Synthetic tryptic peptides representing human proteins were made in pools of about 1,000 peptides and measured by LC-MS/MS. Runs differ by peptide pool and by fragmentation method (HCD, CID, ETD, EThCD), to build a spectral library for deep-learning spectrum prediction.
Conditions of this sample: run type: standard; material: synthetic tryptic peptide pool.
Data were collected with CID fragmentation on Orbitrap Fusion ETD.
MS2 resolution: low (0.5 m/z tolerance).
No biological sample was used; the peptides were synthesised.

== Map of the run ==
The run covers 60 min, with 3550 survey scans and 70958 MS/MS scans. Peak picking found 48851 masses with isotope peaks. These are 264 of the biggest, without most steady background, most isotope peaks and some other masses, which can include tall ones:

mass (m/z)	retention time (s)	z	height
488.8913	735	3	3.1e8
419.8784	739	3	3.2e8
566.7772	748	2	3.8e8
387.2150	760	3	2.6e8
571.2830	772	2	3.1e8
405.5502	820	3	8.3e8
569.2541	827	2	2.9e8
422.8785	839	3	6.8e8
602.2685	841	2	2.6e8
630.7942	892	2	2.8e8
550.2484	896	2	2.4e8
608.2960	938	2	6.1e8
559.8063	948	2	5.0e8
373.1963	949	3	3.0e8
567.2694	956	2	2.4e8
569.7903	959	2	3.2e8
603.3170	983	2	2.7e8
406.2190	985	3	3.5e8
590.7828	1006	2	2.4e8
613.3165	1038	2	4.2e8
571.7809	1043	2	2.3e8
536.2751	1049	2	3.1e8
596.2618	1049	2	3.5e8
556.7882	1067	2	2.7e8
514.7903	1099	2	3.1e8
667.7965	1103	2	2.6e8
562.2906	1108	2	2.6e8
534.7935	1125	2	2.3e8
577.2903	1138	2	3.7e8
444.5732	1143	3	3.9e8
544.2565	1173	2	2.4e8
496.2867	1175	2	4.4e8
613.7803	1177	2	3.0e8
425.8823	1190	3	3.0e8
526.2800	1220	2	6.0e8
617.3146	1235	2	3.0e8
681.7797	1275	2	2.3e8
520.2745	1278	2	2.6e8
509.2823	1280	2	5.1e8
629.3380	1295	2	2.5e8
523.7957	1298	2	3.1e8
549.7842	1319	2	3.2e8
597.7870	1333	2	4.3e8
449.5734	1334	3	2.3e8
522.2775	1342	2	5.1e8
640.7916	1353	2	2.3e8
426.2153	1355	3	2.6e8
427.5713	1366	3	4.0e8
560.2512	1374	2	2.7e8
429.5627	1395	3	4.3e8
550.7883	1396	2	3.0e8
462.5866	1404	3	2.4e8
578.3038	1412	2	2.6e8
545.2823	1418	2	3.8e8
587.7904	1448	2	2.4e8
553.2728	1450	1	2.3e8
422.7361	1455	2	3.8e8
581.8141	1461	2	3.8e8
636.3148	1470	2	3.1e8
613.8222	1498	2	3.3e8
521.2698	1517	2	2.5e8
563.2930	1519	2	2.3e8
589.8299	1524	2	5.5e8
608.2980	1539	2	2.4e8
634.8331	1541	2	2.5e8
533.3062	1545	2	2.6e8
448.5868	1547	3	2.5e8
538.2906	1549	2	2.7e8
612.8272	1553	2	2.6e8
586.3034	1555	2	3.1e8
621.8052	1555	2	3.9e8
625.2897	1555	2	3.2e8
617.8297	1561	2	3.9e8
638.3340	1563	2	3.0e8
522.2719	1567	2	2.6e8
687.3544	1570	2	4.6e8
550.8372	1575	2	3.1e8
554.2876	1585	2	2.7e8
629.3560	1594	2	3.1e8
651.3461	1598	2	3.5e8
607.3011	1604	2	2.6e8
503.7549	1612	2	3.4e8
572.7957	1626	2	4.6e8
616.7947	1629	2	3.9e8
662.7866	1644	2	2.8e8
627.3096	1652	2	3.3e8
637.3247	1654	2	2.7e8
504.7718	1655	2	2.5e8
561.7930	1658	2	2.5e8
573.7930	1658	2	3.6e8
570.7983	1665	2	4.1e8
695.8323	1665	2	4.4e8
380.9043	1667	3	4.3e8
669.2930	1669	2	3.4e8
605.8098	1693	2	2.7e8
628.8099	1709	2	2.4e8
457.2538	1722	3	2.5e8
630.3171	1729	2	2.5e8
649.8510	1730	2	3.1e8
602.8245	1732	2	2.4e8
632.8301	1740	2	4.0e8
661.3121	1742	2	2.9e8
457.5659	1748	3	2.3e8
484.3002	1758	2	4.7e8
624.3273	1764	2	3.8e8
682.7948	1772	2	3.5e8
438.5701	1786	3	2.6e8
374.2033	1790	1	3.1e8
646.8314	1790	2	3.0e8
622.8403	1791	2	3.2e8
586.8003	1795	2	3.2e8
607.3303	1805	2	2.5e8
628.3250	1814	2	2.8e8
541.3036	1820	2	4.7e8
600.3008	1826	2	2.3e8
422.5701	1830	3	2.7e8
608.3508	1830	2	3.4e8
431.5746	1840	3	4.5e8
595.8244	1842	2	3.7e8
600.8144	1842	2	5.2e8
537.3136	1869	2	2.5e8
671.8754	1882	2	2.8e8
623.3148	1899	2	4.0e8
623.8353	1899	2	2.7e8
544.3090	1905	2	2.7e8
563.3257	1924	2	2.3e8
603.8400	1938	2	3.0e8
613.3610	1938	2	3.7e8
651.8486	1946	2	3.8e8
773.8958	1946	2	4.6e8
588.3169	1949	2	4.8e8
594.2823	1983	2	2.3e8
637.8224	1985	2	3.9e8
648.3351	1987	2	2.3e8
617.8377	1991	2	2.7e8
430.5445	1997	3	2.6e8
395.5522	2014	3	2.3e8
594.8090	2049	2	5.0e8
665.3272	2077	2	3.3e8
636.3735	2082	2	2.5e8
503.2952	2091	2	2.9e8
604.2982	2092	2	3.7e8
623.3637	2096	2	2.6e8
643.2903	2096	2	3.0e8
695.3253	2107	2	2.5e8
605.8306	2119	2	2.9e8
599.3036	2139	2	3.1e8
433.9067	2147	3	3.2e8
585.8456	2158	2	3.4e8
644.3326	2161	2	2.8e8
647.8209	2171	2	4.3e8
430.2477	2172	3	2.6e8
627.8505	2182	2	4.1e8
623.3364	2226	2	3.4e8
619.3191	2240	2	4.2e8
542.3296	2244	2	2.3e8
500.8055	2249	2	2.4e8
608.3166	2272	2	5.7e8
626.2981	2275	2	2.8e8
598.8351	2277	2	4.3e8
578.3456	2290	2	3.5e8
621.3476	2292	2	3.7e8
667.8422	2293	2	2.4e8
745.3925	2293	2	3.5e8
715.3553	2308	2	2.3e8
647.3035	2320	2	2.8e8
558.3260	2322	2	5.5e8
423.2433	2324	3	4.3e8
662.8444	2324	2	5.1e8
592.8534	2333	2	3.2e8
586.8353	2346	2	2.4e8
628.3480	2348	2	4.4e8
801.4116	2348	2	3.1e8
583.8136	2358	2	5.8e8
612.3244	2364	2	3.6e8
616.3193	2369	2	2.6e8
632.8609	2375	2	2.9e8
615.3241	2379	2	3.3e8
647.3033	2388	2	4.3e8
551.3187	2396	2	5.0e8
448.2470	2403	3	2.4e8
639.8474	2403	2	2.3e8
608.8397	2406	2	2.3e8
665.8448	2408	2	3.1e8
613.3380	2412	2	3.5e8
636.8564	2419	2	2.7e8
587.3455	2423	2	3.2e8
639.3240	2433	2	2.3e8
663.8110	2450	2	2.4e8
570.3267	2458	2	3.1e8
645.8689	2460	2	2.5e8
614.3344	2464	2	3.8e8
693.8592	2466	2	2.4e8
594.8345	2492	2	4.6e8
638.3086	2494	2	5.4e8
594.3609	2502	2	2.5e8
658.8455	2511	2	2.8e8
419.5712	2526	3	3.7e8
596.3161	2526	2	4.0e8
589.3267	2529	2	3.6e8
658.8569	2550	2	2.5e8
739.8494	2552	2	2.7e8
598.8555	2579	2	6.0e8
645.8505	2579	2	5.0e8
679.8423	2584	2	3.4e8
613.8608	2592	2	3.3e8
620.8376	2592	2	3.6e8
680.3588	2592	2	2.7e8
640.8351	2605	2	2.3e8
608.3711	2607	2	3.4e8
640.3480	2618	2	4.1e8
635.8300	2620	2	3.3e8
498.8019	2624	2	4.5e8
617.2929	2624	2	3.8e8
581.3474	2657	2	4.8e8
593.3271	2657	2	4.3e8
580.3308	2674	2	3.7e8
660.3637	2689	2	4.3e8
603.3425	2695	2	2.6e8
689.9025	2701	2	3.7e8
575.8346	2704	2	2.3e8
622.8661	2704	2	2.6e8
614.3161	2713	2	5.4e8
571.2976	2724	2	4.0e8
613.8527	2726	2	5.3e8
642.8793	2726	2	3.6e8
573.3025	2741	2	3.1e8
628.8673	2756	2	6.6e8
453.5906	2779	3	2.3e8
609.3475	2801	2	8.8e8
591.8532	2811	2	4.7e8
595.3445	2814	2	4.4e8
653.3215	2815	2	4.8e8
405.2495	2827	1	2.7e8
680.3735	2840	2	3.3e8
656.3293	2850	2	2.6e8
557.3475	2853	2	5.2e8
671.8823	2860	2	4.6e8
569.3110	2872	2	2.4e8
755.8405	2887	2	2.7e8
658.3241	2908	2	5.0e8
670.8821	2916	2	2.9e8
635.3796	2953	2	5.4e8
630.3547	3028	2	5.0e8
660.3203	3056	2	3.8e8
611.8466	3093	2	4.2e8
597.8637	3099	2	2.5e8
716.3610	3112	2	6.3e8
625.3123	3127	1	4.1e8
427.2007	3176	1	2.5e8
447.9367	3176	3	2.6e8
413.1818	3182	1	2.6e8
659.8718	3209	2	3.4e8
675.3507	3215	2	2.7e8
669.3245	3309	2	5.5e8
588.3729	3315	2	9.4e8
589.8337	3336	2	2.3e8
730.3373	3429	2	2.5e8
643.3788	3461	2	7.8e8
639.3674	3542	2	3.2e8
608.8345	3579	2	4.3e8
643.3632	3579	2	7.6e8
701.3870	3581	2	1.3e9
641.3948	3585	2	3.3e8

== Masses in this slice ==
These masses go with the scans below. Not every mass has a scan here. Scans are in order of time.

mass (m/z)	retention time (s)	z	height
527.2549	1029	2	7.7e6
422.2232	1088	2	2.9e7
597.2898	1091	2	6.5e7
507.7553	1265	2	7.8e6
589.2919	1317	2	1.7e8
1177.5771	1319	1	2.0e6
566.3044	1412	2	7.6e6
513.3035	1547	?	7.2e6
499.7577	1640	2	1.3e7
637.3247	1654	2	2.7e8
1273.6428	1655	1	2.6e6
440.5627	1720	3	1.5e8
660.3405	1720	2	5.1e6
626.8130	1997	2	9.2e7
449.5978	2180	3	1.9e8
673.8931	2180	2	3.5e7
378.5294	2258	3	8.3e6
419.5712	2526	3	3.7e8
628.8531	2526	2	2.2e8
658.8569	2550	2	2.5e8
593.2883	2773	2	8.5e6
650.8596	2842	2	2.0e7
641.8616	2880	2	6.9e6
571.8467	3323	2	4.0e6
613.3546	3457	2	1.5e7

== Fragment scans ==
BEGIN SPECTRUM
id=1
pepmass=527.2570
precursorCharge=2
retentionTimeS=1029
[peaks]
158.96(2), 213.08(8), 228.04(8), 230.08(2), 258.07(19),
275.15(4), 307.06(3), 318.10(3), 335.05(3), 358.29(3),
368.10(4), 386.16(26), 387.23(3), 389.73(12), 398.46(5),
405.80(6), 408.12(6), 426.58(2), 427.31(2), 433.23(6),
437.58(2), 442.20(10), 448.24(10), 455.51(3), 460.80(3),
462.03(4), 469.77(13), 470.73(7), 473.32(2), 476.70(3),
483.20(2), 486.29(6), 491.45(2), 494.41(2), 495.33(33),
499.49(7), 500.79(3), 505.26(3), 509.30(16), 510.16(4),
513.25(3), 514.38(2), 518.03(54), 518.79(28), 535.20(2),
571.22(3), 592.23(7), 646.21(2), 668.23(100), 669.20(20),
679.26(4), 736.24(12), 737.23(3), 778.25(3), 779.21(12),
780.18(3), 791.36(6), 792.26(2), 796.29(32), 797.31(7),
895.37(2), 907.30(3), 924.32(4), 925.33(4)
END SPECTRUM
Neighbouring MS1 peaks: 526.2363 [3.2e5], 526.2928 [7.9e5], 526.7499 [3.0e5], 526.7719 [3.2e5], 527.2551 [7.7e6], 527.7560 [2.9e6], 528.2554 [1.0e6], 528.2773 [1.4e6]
Sequence: TGVQPYTC(cam)K, probability 0.99
Fragment ions: b2 = 158.96; a3 = 230.08; b3 = 258.07; y2 = 307.06; b4-H2O = 368.10; b4 = 386.16; b4 M+1 = 387.23; y6-H2O(2+) = 389.73; y3 = 408.12; y7(2+) = 448.24; y8(2+) = 476.70; b5 = 483.20; prec-H2O(2+) = 518.03; y4 = 571.22; b6 = 646.21; y5 = 668.23; y5 M+1 = 669.20; y6-H2O = 778.25; y6-NH3 = 779.21; y6-NH3 M+1 = 780.18; y6 = 796.29; y6 M+1 = 797.31; y7 = 895.37; b8 = 907.30

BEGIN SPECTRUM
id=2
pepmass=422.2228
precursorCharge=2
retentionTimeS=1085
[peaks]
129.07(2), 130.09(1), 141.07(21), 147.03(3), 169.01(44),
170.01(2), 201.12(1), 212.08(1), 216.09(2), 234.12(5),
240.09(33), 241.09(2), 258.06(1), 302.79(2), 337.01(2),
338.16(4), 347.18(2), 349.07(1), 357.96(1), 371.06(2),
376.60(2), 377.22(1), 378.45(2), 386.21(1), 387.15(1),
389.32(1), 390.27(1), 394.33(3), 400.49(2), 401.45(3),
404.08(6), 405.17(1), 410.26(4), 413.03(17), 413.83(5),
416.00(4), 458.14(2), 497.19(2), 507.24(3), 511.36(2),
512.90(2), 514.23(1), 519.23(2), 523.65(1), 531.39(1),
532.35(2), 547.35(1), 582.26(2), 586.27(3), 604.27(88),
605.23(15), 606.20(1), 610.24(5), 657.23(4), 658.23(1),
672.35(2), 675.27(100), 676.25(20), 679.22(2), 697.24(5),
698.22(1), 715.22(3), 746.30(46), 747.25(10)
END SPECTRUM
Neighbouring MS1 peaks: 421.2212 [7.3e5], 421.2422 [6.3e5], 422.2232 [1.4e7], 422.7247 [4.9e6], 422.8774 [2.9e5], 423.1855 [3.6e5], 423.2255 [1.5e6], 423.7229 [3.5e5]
Sequence: PAAPC(cam)LSK, probability 0.99
Fragment ions: y1-H2O = 129.07; a2 = 141.07; y1 = 147.03; b2 = 169.01; y2 = 234.12; b3 = 240.09; y5(2+) = 302.79; y6(2+) = 338.16; y3 = 347.18; prec-H2O(2+) = 413.03; b5 = 497.19; y4 = 507.24; a6 = 582.26; y5-H2O = 586.27; y5 = 604.27; y5 M+1 = 605.23; b6 = 610.24; y6-H2O = 657.23; y6 = 675.27; y6 M+1 = 676.25; b7 = 697.24; b7 M+1 = 698.22; y7 = 746.30; y7 M+1 = 747.25

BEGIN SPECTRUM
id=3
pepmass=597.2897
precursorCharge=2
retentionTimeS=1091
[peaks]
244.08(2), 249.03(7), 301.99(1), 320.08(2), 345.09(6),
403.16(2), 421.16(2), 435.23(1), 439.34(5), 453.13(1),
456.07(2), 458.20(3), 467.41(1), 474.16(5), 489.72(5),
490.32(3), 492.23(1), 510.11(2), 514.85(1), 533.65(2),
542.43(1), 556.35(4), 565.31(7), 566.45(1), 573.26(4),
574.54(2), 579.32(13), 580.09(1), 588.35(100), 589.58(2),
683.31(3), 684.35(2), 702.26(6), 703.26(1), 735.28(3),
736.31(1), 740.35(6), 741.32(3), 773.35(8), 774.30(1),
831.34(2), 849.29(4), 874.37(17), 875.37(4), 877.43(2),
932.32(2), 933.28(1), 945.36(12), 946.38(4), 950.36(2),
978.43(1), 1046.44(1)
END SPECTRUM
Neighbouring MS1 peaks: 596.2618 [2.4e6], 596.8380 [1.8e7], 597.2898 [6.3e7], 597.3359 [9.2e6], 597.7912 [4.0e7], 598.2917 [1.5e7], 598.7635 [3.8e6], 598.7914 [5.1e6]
Sequence: M(ox)TATAEVETPK, probability 0.99
Fragment ions: y2 = 244.08; b2 = 249.03; b3 = 320.08; y3 = 345.09; b4 = 421.16; y5 = 573.26; prec-H2O(2+) = 588.35; y7 = 773.35; y7 M+1 = 774.30; b8-H2O = 831.34; b8 = 849.29; y8 = 874.37; y8 M+1 = 875.37; y9 = 945.36; y9 M+1 = 946.38; b9 = 950.36

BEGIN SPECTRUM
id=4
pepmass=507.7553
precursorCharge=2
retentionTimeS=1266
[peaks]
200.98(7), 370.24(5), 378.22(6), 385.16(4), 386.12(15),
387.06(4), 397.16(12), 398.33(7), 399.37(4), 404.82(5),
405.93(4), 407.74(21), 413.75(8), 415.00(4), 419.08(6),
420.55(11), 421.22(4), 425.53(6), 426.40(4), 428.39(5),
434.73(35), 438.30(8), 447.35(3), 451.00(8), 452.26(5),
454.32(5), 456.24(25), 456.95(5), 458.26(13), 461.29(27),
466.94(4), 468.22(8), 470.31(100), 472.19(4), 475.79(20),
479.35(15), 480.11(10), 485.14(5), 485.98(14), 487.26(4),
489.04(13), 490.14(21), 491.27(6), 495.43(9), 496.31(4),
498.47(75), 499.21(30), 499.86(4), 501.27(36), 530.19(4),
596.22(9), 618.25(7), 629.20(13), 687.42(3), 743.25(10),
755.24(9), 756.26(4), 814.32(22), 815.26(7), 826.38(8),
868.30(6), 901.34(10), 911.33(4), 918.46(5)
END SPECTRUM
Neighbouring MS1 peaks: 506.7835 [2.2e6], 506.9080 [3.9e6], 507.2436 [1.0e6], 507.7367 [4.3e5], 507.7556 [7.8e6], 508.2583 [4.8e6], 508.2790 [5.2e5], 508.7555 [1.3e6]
Sequence: LSAM(ox)QAHLAG, probability 0.99
Fragment ions: b2 = 200.98; y4 = 397.16; y8(2+) = 407.74; b4 = 419.08; b8(2+) = 434.73; y5 = 468.22; b9(2+) = 470.31; prec-H2O(2+) = 498.47; b5-NH3 = 530.19; y6 = 596.22; b6 = 618.25; y7 = 743.25; b7 = 755.24; b7 M+1 = 756.26; y8 = 814.32; y8 M+1 = 815.26; b8 = 868.30; y9 = 901.34

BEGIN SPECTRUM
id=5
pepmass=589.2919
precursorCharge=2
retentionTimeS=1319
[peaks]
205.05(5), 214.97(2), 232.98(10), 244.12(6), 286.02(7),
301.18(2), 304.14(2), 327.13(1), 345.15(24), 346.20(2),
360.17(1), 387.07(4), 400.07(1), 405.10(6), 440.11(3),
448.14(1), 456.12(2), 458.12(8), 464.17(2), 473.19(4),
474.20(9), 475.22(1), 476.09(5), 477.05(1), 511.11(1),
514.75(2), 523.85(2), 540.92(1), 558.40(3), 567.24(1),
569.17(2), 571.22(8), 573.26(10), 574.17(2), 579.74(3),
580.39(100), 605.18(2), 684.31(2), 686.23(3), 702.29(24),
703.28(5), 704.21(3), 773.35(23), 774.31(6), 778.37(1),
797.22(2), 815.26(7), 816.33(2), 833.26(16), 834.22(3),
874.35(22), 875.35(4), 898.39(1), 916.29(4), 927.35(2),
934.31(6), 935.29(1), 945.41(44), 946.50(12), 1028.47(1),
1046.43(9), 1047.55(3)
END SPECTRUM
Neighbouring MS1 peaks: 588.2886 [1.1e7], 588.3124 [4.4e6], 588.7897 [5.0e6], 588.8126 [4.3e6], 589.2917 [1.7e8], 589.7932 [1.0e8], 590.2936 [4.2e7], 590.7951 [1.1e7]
Relative to scan 3, the neutral mass is about 16.00 Da lighter. Recurring here: scan 3's y2, y3, y5, y7, y8 and y9. Moved by the same mass: that scan's b2 to 232.98, b3 to 304.14, b4 to 405.10, b8 to 833.26, b9 to 934.31.
Sequence: MTATAEVETPK, probability 0.99
Fragment ions: a2 = 205.05; b2 = 232.98; y2 = 244.12; b3-H2O = 286.02; b3 = 304.14; y3 = 345.15; b4-H2O = 387.07; b4 = 405.10; b5-H2O = 458.12; y9-H2O(2+) = 464.17; y9(2+) = 473.19; y4 = 474.20; y4 M+1 = 475.22; b5 = 476.09; b5 M+1 = 477.05; y10(2+) = 523.85; y5 = 573.26; y5 M+1 = 574.17; prec-H2O(2+) = 580.39; b6 = 605.18; b7-H2O = 686.23; y6 = 702.29; y6 M+1 = 703.28; b7 = 704.21; y7 = 773.35; y7 M+1 = 774.31; b8-H2O = 815.26; b8-H2O M+1 = 816.33; b8 = 833.26; b8 M+1 = 834.22; y8 = 874.35; y8 M+1 = 875.35; b9-H2O = 916.29; y9-H2O = 927.35; b9 = 934.31; b9 M+1 = 935.29; y9 = 945.41; y9 M+1 = 946.50; y10 = 1046.43; y10 M+1 = 1047.55

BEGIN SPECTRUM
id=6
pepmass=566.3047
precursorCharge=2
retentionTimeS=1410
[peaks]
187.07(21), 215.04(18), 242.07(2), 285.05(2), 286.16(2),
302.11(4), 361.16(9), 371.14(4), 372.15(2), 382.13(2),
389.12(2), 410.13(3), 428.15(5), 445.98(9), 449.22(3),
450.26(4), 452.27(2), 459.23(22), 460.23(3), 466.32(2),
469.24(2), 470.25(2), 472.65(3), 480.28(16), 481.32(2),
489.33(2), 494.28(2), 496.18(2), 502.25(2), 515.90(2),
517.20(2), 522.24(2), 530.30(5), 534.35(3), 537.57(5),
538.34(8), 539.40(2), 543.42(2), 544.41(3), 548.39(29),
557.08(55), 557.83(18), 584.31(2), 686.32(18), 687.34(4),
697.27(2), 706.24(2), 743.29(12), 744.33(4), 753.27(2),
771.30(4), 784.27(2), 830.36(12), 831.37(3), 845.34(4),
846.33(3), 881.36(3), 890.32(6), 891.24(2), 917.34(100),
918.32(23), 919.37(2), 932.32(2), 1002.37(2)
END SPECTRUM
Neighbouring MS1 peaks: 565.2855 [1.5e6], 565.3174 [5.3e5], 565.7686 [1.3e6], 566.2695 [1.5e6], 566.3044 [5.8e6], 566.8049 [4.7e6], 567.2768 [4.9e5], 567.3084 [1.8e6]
Sequence: TISSGPEVSVR, probability 0.99
Fragment ions: a2 = 187.07; b2 = 215.04; b3 = 302.11; y3 = 361.16; b4-H2O = 371.14; b4 = 389.12; b5-H2O = 428.15; y9(2+) = 459.23; y4 = 460.23; prec-H2O(2+) = 557.08; y6 = 686.32; y6 M+1 = 687.34; y7 = 743.29; y7 M+1 = 744.33; b8-H2O = 753.27; b8 = 771.30; y8 = 830.36; y8 M+1 = 831.37; y9 = 917.34; y9 M+1 = 918.32

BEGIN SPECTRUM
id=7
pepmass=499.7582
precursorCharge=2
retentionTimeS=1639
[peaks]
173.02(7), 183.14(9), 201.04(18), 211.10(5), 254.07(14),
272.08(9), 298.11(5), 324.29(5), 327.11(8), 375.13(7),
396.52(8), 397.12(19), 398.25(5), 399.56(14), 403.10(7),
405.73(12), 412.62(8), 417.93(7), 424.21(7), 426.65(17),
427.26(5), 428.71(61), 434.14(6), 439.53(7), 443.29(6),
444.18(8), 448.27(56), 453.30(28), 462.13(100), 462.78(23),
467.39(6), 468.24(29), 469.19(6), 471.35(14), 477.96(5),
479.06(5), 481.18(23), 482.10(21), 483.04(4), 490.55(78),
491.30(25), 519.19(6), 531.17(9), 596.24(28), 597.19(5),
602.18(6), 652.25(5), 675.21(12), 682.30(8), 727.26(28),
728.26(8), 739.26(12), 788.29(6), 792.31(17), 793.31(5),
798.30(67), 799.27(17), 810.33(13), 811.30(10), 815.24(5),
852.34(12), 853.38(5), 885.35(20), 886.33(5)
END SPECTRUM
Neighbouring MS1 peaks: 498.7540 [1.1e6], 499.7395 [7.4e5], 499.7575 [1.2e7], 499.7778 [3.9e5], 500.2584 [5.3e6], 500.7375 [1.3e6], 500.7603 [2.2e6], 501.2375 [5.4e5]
Compared with scan 4, this peptide measures about 15.99 Da lighter. The peaks in common include that scan's b2, y4, y5 and y6. Shifted by that mass, divided by the ion's charge: scan 4's b4 to 403.10, b6 to 602.18, b7 to 739.26, b8 to 852.34, b8(2+) to 426.65.
Sequence: LSAMQAHLAG, probability 0.99
Fragment ions: a2 = 173.02; b2 = 201.04; b3-H2O = 254.07; b3 = 272.08; a4 = 375.13; y4 = 397.12; y4 M+1 = 398.25; y8(2+) = 399.56; b4 = 403.10; b8(2+) = 426.65; y9(2+) = 443.29; b9(2+) = 462.13; y5 = 468.24; y5 M+1 = 469.19; prec-H2O(2+) = 490.55; b5 = 531.17; y6 = 596.24; y6 M+1 = 597.19; b6 = 602.18; y7 = 727.26; y7 M+1 = 728.26; b7 = 739.26; y8 = 798.30; y8 M+1 = 799.27; b8 = 852.34; b8 M+1 = 853.38; y9 = 885.35; y9 M+1 = 886.33

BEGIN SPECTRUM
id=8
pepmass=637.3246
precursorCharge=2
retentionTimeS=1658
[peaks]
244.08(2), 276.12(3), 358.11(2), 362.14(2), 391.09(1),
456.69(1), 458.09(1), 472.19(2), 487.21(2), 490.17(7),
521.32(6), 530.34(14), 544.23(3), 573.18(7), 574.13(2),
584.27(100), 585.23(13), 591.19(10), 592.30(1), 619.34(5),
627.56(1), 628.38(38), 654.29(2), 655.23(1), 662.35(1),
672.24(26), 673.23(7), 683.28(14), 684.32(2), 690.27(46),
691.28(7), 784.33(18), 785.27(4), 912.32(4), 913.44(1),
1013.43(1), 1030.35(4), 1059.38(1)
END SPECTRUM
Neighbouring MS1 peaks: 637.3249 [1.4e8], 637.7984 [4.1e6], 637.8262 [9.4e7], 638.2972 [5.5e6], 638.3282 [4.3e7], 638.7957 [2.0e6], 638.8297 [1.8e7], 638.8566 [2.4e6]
Sequence: VDFQTVPENPK, probability 0.99
Fragment ions: y2 = 244.08; y3 = 358.11; b4-H2O = 472.19; y4 = 487.21; b4 = 490.17; y9-H2O(2+) = 521.32; y9(2+) = 530.34; b5-H2O = 573.18; y5 = 584.27; y5 M+1 = 585.23; b5 = 591.19; b5 M+1 = 592.30; prec-H2O(2+) = 628.38; b6-H2O = 672.24; y6 = 683.28; y6 M+1 = 684.32; b6 = 690.27; b6 M+1 = 691.28; y7 = 784.33; y7 M+1 = 785.27; y8 = 912.32; y8 M+1 = 913.44; b9 = 1030.35

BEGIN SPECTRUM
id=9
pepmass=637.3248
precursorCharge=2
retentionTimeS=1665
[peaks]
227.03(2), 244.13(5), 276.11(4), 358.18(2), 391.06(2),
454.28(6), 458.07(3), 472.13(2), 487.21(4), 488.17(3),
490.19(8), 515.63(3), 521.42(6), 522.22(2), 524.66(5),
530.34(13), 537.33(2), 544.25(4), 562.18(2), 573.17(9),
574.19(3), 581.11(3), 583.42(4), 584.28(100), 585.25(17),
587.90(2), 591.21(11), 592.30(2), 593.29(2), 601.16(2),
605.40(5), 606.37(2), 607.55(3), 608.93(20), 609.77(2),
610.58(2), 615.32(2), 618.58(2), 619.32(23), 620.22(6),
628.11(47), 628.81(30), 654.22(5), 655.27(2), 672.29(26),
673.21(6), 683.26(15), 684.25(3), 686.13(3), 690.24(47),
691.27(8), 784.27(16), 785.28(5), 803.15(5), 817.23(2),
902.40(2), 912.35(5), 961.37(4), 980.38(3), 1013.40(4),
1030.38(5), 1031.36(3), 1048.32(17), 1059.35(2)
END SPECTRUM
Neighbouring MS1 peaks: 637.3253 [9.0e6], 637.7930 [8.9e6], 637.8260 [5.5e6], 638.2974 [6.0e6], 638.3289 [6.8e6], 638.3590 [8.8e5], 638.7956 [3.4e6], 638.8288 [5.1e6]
The same precursor as scan 8 and at about the same time. Recurring here: that scan's y2, y3, y4, y5, y6, y7, y8 and y9(2+).
Sequence: VDFQTVPENPK, probability 0.99
Fragment ions: y2-NH3 = 227.03; y2 = 244.13; y3 = 358.18; b4-H2O = 472.13; y4 = 487.21; b4 = 490.19; y9(2+) = 530.34; b5-H2O = 573.17; y5 = 584.28; y5 M+1 = 585.25; b5 = 591.21; b5 M+1 = 592.30; prec-H2O(2+) = 628.11; b6-H2O = 672.29; y6 = 683.26; y6 M+1 = 684.25; b6 = 690.24; b6 M+1 = 691.27; y7 = 784.27; y7 M+1 = 785.28; y8 = 912.35; b9-NH3 = 1013.40; b9 = 1030.38; b9 M+1 = 1031.36

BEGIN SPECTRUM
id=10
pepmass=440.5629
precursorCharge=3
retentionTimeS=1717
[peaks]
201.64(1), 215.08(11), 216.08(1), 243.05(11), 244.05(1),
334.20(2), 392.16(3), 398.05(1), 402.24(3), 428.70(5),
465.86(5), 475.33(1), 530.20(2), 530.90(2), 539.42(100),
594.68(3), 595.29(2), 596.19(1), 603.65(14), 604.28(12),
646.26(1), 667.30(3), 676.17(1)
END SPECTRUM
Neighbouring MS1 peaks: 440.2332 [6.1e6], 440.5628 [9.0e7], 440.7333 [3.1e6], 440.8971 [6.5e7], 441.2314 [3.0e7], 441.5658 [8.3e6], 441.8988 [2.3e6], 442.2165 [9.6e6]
Sequence: LEFFHEDVRK, probability 0.99
Fragment ions: a2 = 215.08; b2 = 243.05; y6(2+) = 392.16; y7(2+) = 465.86; y8(2+) = 539.42; y9-H2O(2+) = 594.68; y9(2+) = 603.65

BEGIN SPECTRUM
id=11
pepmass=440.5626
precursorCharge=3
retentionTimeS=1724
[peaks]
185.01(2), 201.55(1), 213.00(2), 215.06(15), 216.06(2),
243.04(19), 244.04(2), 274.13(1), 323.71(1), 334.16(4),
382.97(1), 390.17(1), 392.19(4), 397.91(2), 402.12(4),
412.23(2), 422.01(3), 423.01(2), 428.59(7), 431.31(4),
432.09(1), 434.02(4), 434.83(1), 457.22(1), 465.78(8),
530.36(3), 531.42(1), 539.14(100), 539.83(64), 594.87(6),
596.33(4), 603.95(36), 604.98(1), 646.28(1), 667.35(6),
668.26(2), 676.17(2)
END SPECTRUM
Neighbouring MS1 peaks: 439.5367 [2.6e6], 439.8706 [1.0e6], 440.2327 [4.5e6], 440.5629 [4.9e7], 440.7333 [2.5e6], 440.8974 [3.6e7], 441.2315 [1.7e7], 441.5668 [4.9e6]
Same precursor as scan 10 and at about the same time. Shared peaks include that scan's b2, y7(2+), y8(2+) and y9(2+).
Sequence: LEFFHEDVRK, probability 0.99
Fragment ions: a2 = 215.06; b2 = 243.04; y7(2+) = 465.78; y8-H2O(2+) = 530.36; y8(2+) = 539.14; y9-H2O(2+) = 594.87; y9(2+) = 603.95

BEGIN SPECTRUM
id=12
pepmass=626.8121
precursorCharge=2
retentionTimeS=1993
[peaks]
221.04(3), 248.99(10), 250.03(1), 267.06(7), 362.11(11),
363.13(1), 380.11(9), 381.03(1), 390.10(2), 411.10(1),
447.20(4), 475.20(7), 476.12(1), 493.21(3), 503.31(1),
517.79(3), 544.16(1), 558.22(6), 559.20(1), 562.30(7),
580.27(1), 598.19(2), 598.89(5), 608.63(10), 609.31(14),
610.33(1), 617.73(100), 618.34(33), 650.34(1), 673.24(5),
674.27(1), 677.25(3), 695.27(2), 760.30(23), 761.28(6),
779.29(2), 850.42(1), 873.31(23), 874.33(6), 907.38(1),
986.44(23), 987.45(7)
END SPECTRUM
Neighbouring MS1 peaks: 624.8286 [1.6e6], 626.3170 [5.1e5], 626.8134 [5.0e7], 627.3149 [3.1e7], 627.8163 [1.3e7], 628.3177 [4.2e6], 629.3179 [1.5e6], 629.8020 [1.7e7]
Sequence: EHLLSDFTYK, probability 0.99
Fragment ions: b2-H2O = 248.99; b2 = 267.06; b3-H2O = 362.11; b3-H2O M+1 = 363.13; b3 = 380.11; b3 M+1 = 381.03; b4-H2O = 475.20; b4-H2O M+1 = 476.12; b4 = 493.21; y4 = 558.22; y4 M+1 = 559.20; b5 = 580.27; prec-H2O(2+) = 617.73; y5 = 673.24; y5 M+1 = 674.27; b6-H2O = 677.25; b6 = 695.27; y6 = 760.30; y6 M+1 = 761.28; y7 = 873.31; y7 M+1 = 874.33; y8 = 986.44; y8 M+1 = 987.45

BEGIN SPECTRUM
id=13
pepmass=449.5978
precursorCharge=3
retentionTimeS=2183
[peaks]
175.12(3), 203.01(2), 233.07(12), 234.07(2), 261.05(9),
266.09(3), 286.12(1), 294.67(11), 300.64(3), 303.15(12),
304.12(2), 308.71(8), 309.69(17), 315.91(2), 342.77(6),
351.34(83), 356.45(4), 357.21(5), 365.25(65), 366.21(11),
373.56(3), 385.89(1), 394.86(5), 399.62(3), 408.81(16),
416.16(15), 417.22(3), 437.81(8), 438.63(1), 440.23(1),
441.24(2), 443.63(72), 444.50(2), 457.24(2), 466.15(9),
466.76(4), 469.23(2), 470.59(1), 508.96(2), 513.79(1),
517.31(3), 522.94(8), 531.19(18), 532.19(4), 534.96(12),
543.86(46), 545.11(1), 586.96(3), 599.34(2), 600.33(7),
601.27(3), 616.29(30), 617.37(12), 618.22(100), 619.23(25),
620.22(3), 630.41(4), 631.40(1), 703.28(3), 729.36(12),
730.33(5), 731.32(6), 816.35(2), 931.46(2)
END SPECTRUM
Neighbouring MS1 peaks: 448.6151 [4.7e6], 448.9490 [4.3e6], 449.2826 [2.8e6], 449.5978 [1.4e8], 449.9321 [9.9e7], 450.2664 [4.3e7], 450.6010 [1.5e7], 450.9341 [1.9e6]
Sequence: FIKQVLSDLQR, probability 0.99
Fragment ions: y1 = 175.12; a2 = 233.07; b2 = 261.05; y4(2+) = 266.09; y2 = 303.15; b5(2+) = 308.71; y5(2+) = 309.69; b6(2+) = 365.25; b7-H2O(2+) = 399.62; b7(2+) = 408.81; y3 = 416.16; y3 M+1 = 417.22; prec-H2O(3+) = 443.63; b8(2+) = 466.15; b4 = 517.31; b9(2+) = 522.94; y4 = 531.19; y4 M+1 = 532.19; y9-H2O(2+) = 534.96; y9(2+) = 543.86; b10(2+) = 586.96; b5 = 616.29; b5 M+1 = 617.37; y5 = 618.22; y5 M+1 = 619.23; b6 = 729.36; b6 M+1 = 730.33; y6 = 731.32; b8 = 931.46

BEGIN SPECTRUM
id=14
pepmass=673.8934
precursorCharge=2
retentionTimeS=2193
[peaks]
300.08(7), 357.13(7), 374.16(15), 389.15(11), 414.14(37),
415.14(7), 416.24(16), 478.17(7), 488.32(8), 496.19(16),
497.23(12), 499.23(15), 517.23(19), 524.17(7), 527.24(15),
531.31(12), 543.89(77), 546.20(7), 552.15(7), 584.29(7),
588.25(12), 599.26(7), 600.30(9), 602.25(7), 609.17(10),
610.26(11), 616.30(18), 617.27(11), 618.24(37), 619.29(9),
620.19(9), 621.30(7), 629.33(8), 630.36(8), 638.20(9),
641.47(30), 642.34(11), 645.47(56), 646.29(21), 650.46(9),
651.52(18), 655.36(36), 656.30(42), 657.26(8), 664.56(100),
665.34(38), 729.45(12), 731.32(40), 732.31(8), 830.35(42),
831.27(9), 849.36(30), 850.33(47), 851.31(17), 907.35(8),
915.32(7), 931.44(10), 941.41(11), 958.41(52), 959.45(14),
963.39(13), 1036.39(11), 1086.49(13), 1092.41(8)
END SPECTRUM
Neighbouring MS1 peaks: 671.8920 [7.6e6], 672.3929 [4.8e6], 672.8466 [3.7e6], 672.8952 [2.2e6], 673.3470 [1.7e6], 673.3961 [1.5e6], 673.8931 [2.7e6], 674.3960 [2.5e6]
The same neutral mass as scan 13, in a different charge state and at about the same time. Shared peaks include scan 13's b5, b6, b8, y3, y4, y5, y6 and y9(2+).
Sequence: FIKQVLSDLQR, probability 0.99
Fragment ions: y6-H2O(2+) = 357.13; b3 = 389.15; y3 = 416.24; b4-H2O = 499.23; b4 = 517.23; y4 = 531.31; y9(2+) = 543.89; b5-NH3 = 599.26; y10(2+) or y5-H2O = 600.30; b5 = 616.30; y5 = 618.24; y5 M+1 = 619.29; prec-H2O(2+) = 664.56; b6 = 729.45; y6 = 731.32; y6 M+1 = 732.31; y7 = 830.35; y7 M+1 = 831.27; b8 = 931.44; y8-NH3 = 941.41; y8 = 958.41; y8 M+1 = 959.45; y9 = 1086.49

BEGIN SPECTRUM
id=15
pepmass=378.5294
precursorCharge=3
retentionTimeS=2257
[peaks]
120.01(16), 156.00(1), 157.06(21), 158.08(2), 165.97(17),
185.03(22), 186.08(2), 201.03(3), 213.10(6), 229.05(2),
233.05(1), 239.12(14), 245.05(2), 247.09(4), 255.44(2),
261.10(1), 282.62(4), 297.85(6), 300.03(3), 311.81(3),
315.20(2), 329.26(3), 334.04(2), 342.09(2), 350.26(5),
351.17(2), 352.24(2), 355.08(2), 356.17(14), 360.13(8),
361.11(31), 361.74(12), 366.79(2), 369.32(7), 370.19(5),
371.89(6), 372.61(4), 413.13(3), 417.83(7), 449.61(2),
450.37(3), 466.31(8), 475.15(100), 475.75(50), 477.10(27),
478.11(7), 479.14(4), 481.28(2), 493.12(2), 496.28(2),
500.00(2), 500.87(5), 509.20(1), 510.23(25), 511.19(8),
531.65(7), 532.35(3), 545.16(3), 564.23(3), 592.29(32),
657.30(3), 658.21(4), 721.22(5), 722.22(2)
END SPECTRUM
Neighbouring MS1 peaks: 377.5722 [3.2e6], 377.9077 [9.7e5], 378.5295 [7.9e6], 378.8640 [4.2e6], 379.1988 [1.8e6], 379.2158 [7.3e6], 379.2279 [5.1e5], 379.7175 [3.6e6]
Sequence: ALDLPFPSHH, probability 0.99
Fragment ions: Imm-F = 120.01; a2 = 157.06; b2 = 185.03; y4(2+) = 239.12; b3 = 300.03; y6(2+) = 361.11; b4 = 413.13; y7(2+) = 417.83; y8-H2O(2+) = 466.31; y8(2+) = 475.15; y4 = 477.10; y4 M+1 = 478.11; b5 = 510.23; b5 M+1 = 511.19; b6 = 657.30; y6 = 721.22; y6 M+1 = 722.22

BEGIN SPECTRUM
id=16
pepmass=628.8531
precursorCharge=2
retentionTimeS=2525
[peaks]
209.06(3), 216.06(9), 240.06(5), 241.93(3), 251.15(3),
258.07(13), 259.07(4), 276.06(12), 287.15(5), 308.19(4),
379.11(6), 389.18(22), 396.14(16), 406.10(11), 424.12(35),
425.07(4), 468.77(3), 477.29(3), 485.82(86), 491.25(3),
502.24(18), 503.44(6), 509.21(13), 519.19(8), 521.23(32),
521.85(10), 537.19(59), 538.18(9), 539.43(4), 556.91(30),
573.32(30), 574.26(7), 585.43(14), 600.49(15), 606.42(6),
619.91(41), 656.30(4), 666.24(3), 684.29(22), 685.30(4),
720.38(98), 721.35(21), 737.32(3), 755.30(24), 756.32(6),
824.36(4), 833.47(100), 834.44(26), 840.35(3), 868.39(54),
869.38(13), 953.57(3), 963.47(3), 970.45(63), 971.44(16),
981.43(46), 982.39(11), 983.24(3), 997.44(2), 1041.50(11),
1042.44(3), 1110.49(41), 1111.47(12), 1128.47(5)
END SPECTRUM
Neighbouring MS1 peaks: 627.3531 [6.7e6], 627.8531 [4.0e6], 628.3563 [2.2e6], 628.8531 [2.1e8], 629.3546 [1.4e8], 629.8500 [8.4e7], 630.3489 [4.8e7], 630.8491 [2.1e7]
Sequence: SGAAHLFALLEK, probability 0.99
Fragment ions: b3 = 216.06; y2-H2O = 258.07; y2 = 276.06; b4 = 287.15; y3 = 389.18; a5 = 396.14; b5-H2O = 406.10; b5 = 424.12; b5 M+1 = 425.07; y8(2+) = 485.82; b10(2+) = 491.25; y4 = 502.24; y4 M+1 = 503.44; a6 = 509.21; b6-H2O = 519.19; y9(2+) = 521.23; b6 = 537.19; b6 M+1 = 538.18; y10(2+) = 556.91; y5 = 573.32; y5 M+1 = 574.26; y11(2+) = 585.43; prec-H2O(2+) = 619.91; a7 = 656.30; b7-H2O = 666.24; b7 = 684.29; b7 M+1 = 685.30; y6 = 720.38; y6 M+1 = 721.35; b8-H2O = 737.32; b8 = 755.30; b8 M+1 = 756.32; y7 = 833.47; y7 M+1 = 834.44; a9 = 840.35; b9 = 868.39; b9 M+1 = 869.38; b10-H2O = 963.47; y8 = 970.45; y8 M+1 = 971.44; b10 = 981.43; b10 M+1 = 982.39; y9 = 1041.50; y9 M+1 = 1042.44; b11 = 1110.49; b11 M+1 = 1111.47

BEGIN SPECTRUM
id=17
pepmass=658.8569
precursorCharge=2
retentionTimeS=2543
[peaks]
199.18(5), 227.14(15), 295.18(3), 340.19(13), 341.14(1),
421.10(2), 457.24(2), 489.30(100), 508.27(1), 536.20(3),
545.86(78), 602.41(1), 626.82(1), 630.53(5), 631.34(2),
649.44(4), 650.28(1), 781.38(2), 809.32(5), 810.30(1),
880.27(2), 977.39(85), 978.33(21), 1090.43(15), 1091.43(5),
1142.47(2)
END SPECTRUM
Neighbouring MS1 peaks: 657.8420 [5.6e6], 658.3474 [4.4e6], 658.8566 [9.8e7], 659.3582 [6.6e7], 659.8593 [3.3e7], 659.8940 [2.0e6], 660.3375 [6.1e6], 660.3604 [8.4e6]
Sequence: IILPAC(cam)LDM(ox)VR, probability 0.99
Fragment ions: a2 = 199.18; b2 = 227.14; b3 = 340.19; y3 = 421.10; y8(2+) = 489.30; b5 = 508.27; y4 = 536.20; y9(2+) = 545.86; y5 = 649.44; b7 = 781.38; y6 = 809.32; y6 M+1 = 810.30; y7 = 880.27; y8 = 977.39; y8 M+1 = 978.33; y9 = 1090.43; y9 M+1 = 1091.43; b10 = 1142.47

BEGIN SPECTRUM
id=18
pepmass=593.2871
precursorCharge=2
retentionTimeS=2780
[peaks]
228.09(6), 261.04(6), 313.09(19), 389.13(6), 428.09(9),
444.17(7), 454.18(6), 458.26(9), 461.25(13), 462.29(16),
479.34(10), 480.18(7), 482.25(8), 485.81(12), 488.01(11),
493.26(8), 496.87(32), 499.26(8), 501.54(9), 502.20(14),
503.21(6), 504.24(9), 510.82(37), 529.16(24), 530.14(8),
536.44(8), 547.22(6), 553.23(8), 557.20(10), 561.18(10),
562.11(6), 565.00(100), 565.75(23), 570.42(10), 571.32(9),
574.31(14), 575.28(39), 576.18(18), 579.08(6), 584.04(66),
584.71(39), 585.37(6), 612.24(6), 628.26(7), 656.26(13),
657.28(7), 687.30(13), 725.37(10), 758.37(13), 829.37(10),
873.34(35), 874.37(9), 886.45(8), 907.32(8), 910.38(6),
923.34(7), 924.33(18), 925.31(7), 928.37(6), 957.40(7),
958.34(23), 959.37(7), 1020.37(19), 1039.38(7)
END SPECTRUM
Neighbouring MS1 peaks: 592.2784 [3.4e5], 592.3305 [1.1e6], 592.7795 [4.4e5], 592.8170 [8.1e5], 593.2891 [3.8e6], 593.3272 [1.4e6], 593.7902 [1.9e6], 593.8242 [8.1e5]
Sequence: INESRSWFF, probability 0.99
Fragment ions: b2 = 228.09; y2 = 313.09; b4 = 444.17; y3 = 499.26; b8(2+) = 510.82; prec-H2O(2+) = 584.04; b6 = 687.30; y6 = 829.37; b7 = 873.34; b7 M+1 = 874.37; y7 = 958.34; y7 M+1 = 959.37; b8 = 1020.37

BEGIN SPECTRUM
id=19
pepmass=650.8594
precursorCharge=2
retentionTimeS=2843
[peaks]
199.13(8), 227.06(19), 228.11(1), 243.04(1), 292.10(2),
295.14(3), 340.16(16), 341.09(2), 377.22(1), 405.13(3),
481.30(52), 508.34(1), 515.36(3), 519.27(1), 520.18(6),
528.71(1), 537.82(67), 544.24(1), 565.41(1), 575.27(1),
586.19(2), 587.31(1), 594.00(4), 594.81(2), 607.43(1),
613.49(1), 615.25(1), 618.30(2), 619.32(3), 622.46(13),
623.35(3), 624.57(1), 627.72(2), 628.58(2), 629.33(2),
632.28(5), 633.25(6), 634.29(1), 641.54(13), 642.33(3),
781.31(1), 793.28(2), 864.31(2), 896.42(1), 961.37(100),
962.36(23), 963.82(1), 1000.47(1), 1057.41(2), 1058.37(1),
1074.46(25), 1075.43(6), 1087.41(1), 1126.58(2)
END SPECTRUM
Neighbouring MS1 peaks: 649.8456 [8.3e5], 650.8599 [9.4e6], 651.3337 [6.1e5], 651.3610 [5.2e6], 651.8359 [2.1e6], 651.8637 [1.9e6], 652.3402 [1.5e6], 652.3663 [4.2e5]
Relative to scan 17, this peptide measures about 15.99 Da lighter. The peaks in common include that scan's b2 and b3. Moved by the same mass: that scan's b10 to 1126.58, y3 to 405.13, y4 to 520.18, y5 to 633.25, y6 to 793.28.
Sequence: IILPAC(cam)LDMVR, probability 0.99
Fragment ions: a2 = 199.13; b2 = 227.06; b3 = 340.16; y3 = 405.13; y8(2+) = 481.30; y4 = 520.18; y9(2+) = 537.82; y5 = 633.25; y5 M+1 = 634.29; prec-H2O(2+) = 641.54; y6 = 793.28; y7 = 864.31; b8 = 896.42; y8 = 961.37; y8 M+1 = 962.36; y9 = 1074.46; y9 M+1 = 1075.43; b10 = 1126.58

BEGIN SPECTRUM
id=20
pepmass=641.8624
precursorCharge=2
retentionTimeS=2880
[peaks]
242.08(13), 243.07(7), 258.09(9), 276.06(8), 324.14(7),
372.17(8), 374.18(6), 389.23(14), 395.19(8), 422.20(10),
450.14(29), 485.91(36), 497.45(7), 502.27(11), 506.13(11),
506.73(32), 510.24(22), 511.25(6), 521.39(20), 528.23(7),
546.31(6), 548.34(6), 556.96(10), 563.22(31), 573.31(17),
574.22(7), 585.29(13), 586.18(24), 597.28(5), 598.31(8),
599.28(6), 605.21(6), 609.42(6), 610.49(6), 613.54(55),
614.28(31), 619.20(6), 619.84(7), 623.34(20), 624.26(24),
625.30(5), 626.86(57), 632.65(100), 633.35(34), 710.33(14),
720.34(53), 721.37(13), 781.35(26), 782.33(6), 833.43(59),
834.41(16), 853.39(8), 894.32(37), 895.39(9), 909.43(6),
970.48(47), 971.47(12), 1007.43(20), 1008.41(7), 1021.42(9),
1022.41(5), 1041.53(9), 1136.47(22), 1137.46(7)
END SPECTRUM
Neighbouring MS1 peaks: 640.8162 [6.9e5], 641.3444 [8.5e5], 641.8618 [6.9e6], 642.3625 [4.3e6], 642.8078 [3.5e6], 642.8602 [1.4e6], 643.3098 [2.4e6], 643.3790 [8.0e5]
Relative to scan 16, this peptide measures about 26.02 Da heavier. The peaks in common include that scan's y6, y7, y8, y8(2+), y9, y9(2+), y10(2+) and y11(2+). Shifted by that mass: that scan's b3 to 242.08, b5 to 450.14, b6 to 563.22, b7 to 710.33, b8 to 781.35.
Sequence: (+26)-SGAAHLFALLEK, probability 0.80
Fragment ions: b3 = 242.08; y2-H2O = 258.09; y2 = 276.06; y3-NH3 = 372.17; y3 = 389.23; a5 = 422.20; b5 = 450.14; y8(2+) = 485.91; y4 = 502.27; y9(2+) = 521.39; y10(2+) = 556.96; b6 = 563.22; y5 = 573.31; y5 M+1 = 574.22; y11(2+) = 585.29; prec-H2O(2+) = 632.65; b7 = 710.33; y6 = 720.34; y6 M+1 = 721.37; b8 = 781.35; b8 M+1 = 782.33; y7 = 833.43; y7 M+1 = 834.41; b9 = 894.32; b9 M+1 = 895.39; y8 = 970.48; y8 M+1 = 971.47; b10 = 1007.43; b10 M+1 = 1008.41; y9 = 1041.53; b11 = 1136.47; b11 M+1 = 1137.46

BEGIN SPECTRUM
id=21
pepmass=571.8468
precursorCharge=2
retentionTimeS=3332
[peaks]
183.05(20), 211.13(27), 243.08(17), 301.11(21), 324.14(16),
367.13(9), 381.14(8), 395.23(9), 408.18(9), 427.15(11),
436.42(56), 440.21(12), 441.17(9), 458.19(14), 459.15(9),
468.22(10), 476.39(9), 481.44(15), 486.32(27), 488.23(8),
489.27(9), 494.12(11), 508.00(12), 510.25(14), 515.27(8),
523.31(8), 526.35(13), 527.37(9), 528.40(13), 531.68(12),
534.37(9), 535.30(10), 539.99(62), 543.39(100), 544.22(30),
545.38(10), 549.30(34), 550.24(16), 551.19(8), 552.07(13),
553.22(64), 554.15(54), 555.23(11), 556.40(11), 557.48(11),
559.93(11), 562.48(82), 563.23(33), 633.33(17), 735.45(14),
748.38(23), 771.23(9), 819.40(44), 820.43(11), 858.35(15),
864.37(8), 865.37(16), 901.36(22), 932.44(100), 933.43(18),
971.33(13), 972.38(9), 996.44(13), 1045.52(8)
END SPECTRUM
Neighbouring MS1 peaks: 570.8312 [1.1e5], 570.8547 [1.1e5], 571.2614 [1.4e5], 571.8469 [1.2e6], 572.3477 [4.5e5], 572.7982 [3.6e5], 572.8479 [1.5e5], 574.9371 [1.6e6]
Sequence: unidentified

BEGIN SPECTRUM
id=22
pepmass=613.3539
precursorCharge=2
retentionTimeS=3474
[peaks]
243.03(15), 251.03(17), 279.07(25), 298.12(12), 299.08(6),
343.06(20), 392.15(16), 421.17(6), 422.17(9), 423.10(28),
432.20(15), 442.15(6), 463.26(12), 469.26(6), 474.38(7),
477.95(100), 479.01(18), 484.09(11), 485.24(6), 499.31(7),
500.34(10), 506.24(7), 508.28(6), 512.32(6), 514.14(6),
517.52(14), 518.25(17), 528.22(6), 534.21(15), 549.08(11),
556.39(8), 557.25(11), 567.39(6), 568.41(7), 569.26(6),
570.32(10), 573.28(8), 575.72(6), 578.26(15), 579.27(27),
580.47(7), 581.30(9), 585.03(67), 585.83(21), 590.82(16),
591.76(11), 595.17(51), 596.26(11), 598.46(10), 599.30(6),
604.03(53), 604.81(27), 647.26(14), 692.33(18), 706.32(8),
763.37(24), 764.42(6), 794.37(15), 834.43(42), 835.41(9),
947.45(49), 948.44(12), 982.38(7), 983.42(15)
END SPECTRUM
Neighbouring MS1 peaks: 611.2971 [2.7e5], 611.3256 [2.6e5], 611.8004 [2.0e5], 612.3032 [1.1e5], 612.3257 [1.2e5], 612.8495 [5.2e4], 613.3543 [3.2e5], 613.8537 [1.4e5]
Sequence: MFIAALFTIAK, probability 0.99
Fragment ions: a2 = 251.03; b2 = 279.07; b3 = 392.15; y4 = 432.20; b4 = 463.26; y9(2+) = 474.38; a5 = 506.24; b5 = 534.21; y5 = 579.27; y5 M+1 = 580.47; prec-H2O(2+) = 604.03; b6 = 647.26; y6 = 692.33; y7 = 763.37; y7 M+1 = 764.42; b7 = 794.37; y8 = 834.43; y8 M+1 = 835.41; y9 = 947.45; y9 M+1 = 948.44

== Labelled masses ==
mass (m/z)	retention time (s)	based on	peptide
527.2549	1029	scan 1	TGVQPYTC(cam)K
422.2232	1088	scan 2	PAAPC(cam)LSK
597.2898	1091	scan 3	M(ox)TATAEVETPK
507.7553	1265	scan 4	LSAM(ox)QAHLAG
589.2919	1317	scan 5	MTATAEVETPK
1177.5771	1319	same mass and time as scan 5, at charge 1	MTATAEVETPK
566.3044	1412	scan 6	TISSGPEVSVR
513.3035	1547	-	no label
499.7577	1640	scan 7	LSAMQAHLAG
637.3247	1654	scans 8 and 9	VDFQTVPENPK
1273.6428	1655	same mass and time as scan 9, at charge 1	VDFQTVPENPK
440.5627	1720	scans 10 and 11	LEFFHEDVRK
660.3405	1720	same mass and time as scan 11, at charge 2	LEFFHEDVRK
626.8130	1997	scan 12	EHLLSDFTYK
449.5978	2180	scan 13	FIKQVLSDLQR
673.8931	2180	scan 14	FIKQVLSDLQR
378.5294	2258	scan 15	ALDLPFPSHH
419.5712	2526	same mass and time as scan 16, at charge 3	SGAAHLFALLEK
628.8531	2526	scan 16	SGAAHLFALLEK
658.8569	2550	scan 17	IILPAC(cam)LDM(ox)VR
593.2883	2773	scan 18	INESRSWFF
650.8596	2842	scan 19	IILPAC(cam)LDMVR
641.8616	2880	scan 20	(+26)-SGAAHLFALLEK (uncertain)
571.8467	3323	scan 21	no label
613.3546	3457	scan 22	MFIAALFTIAK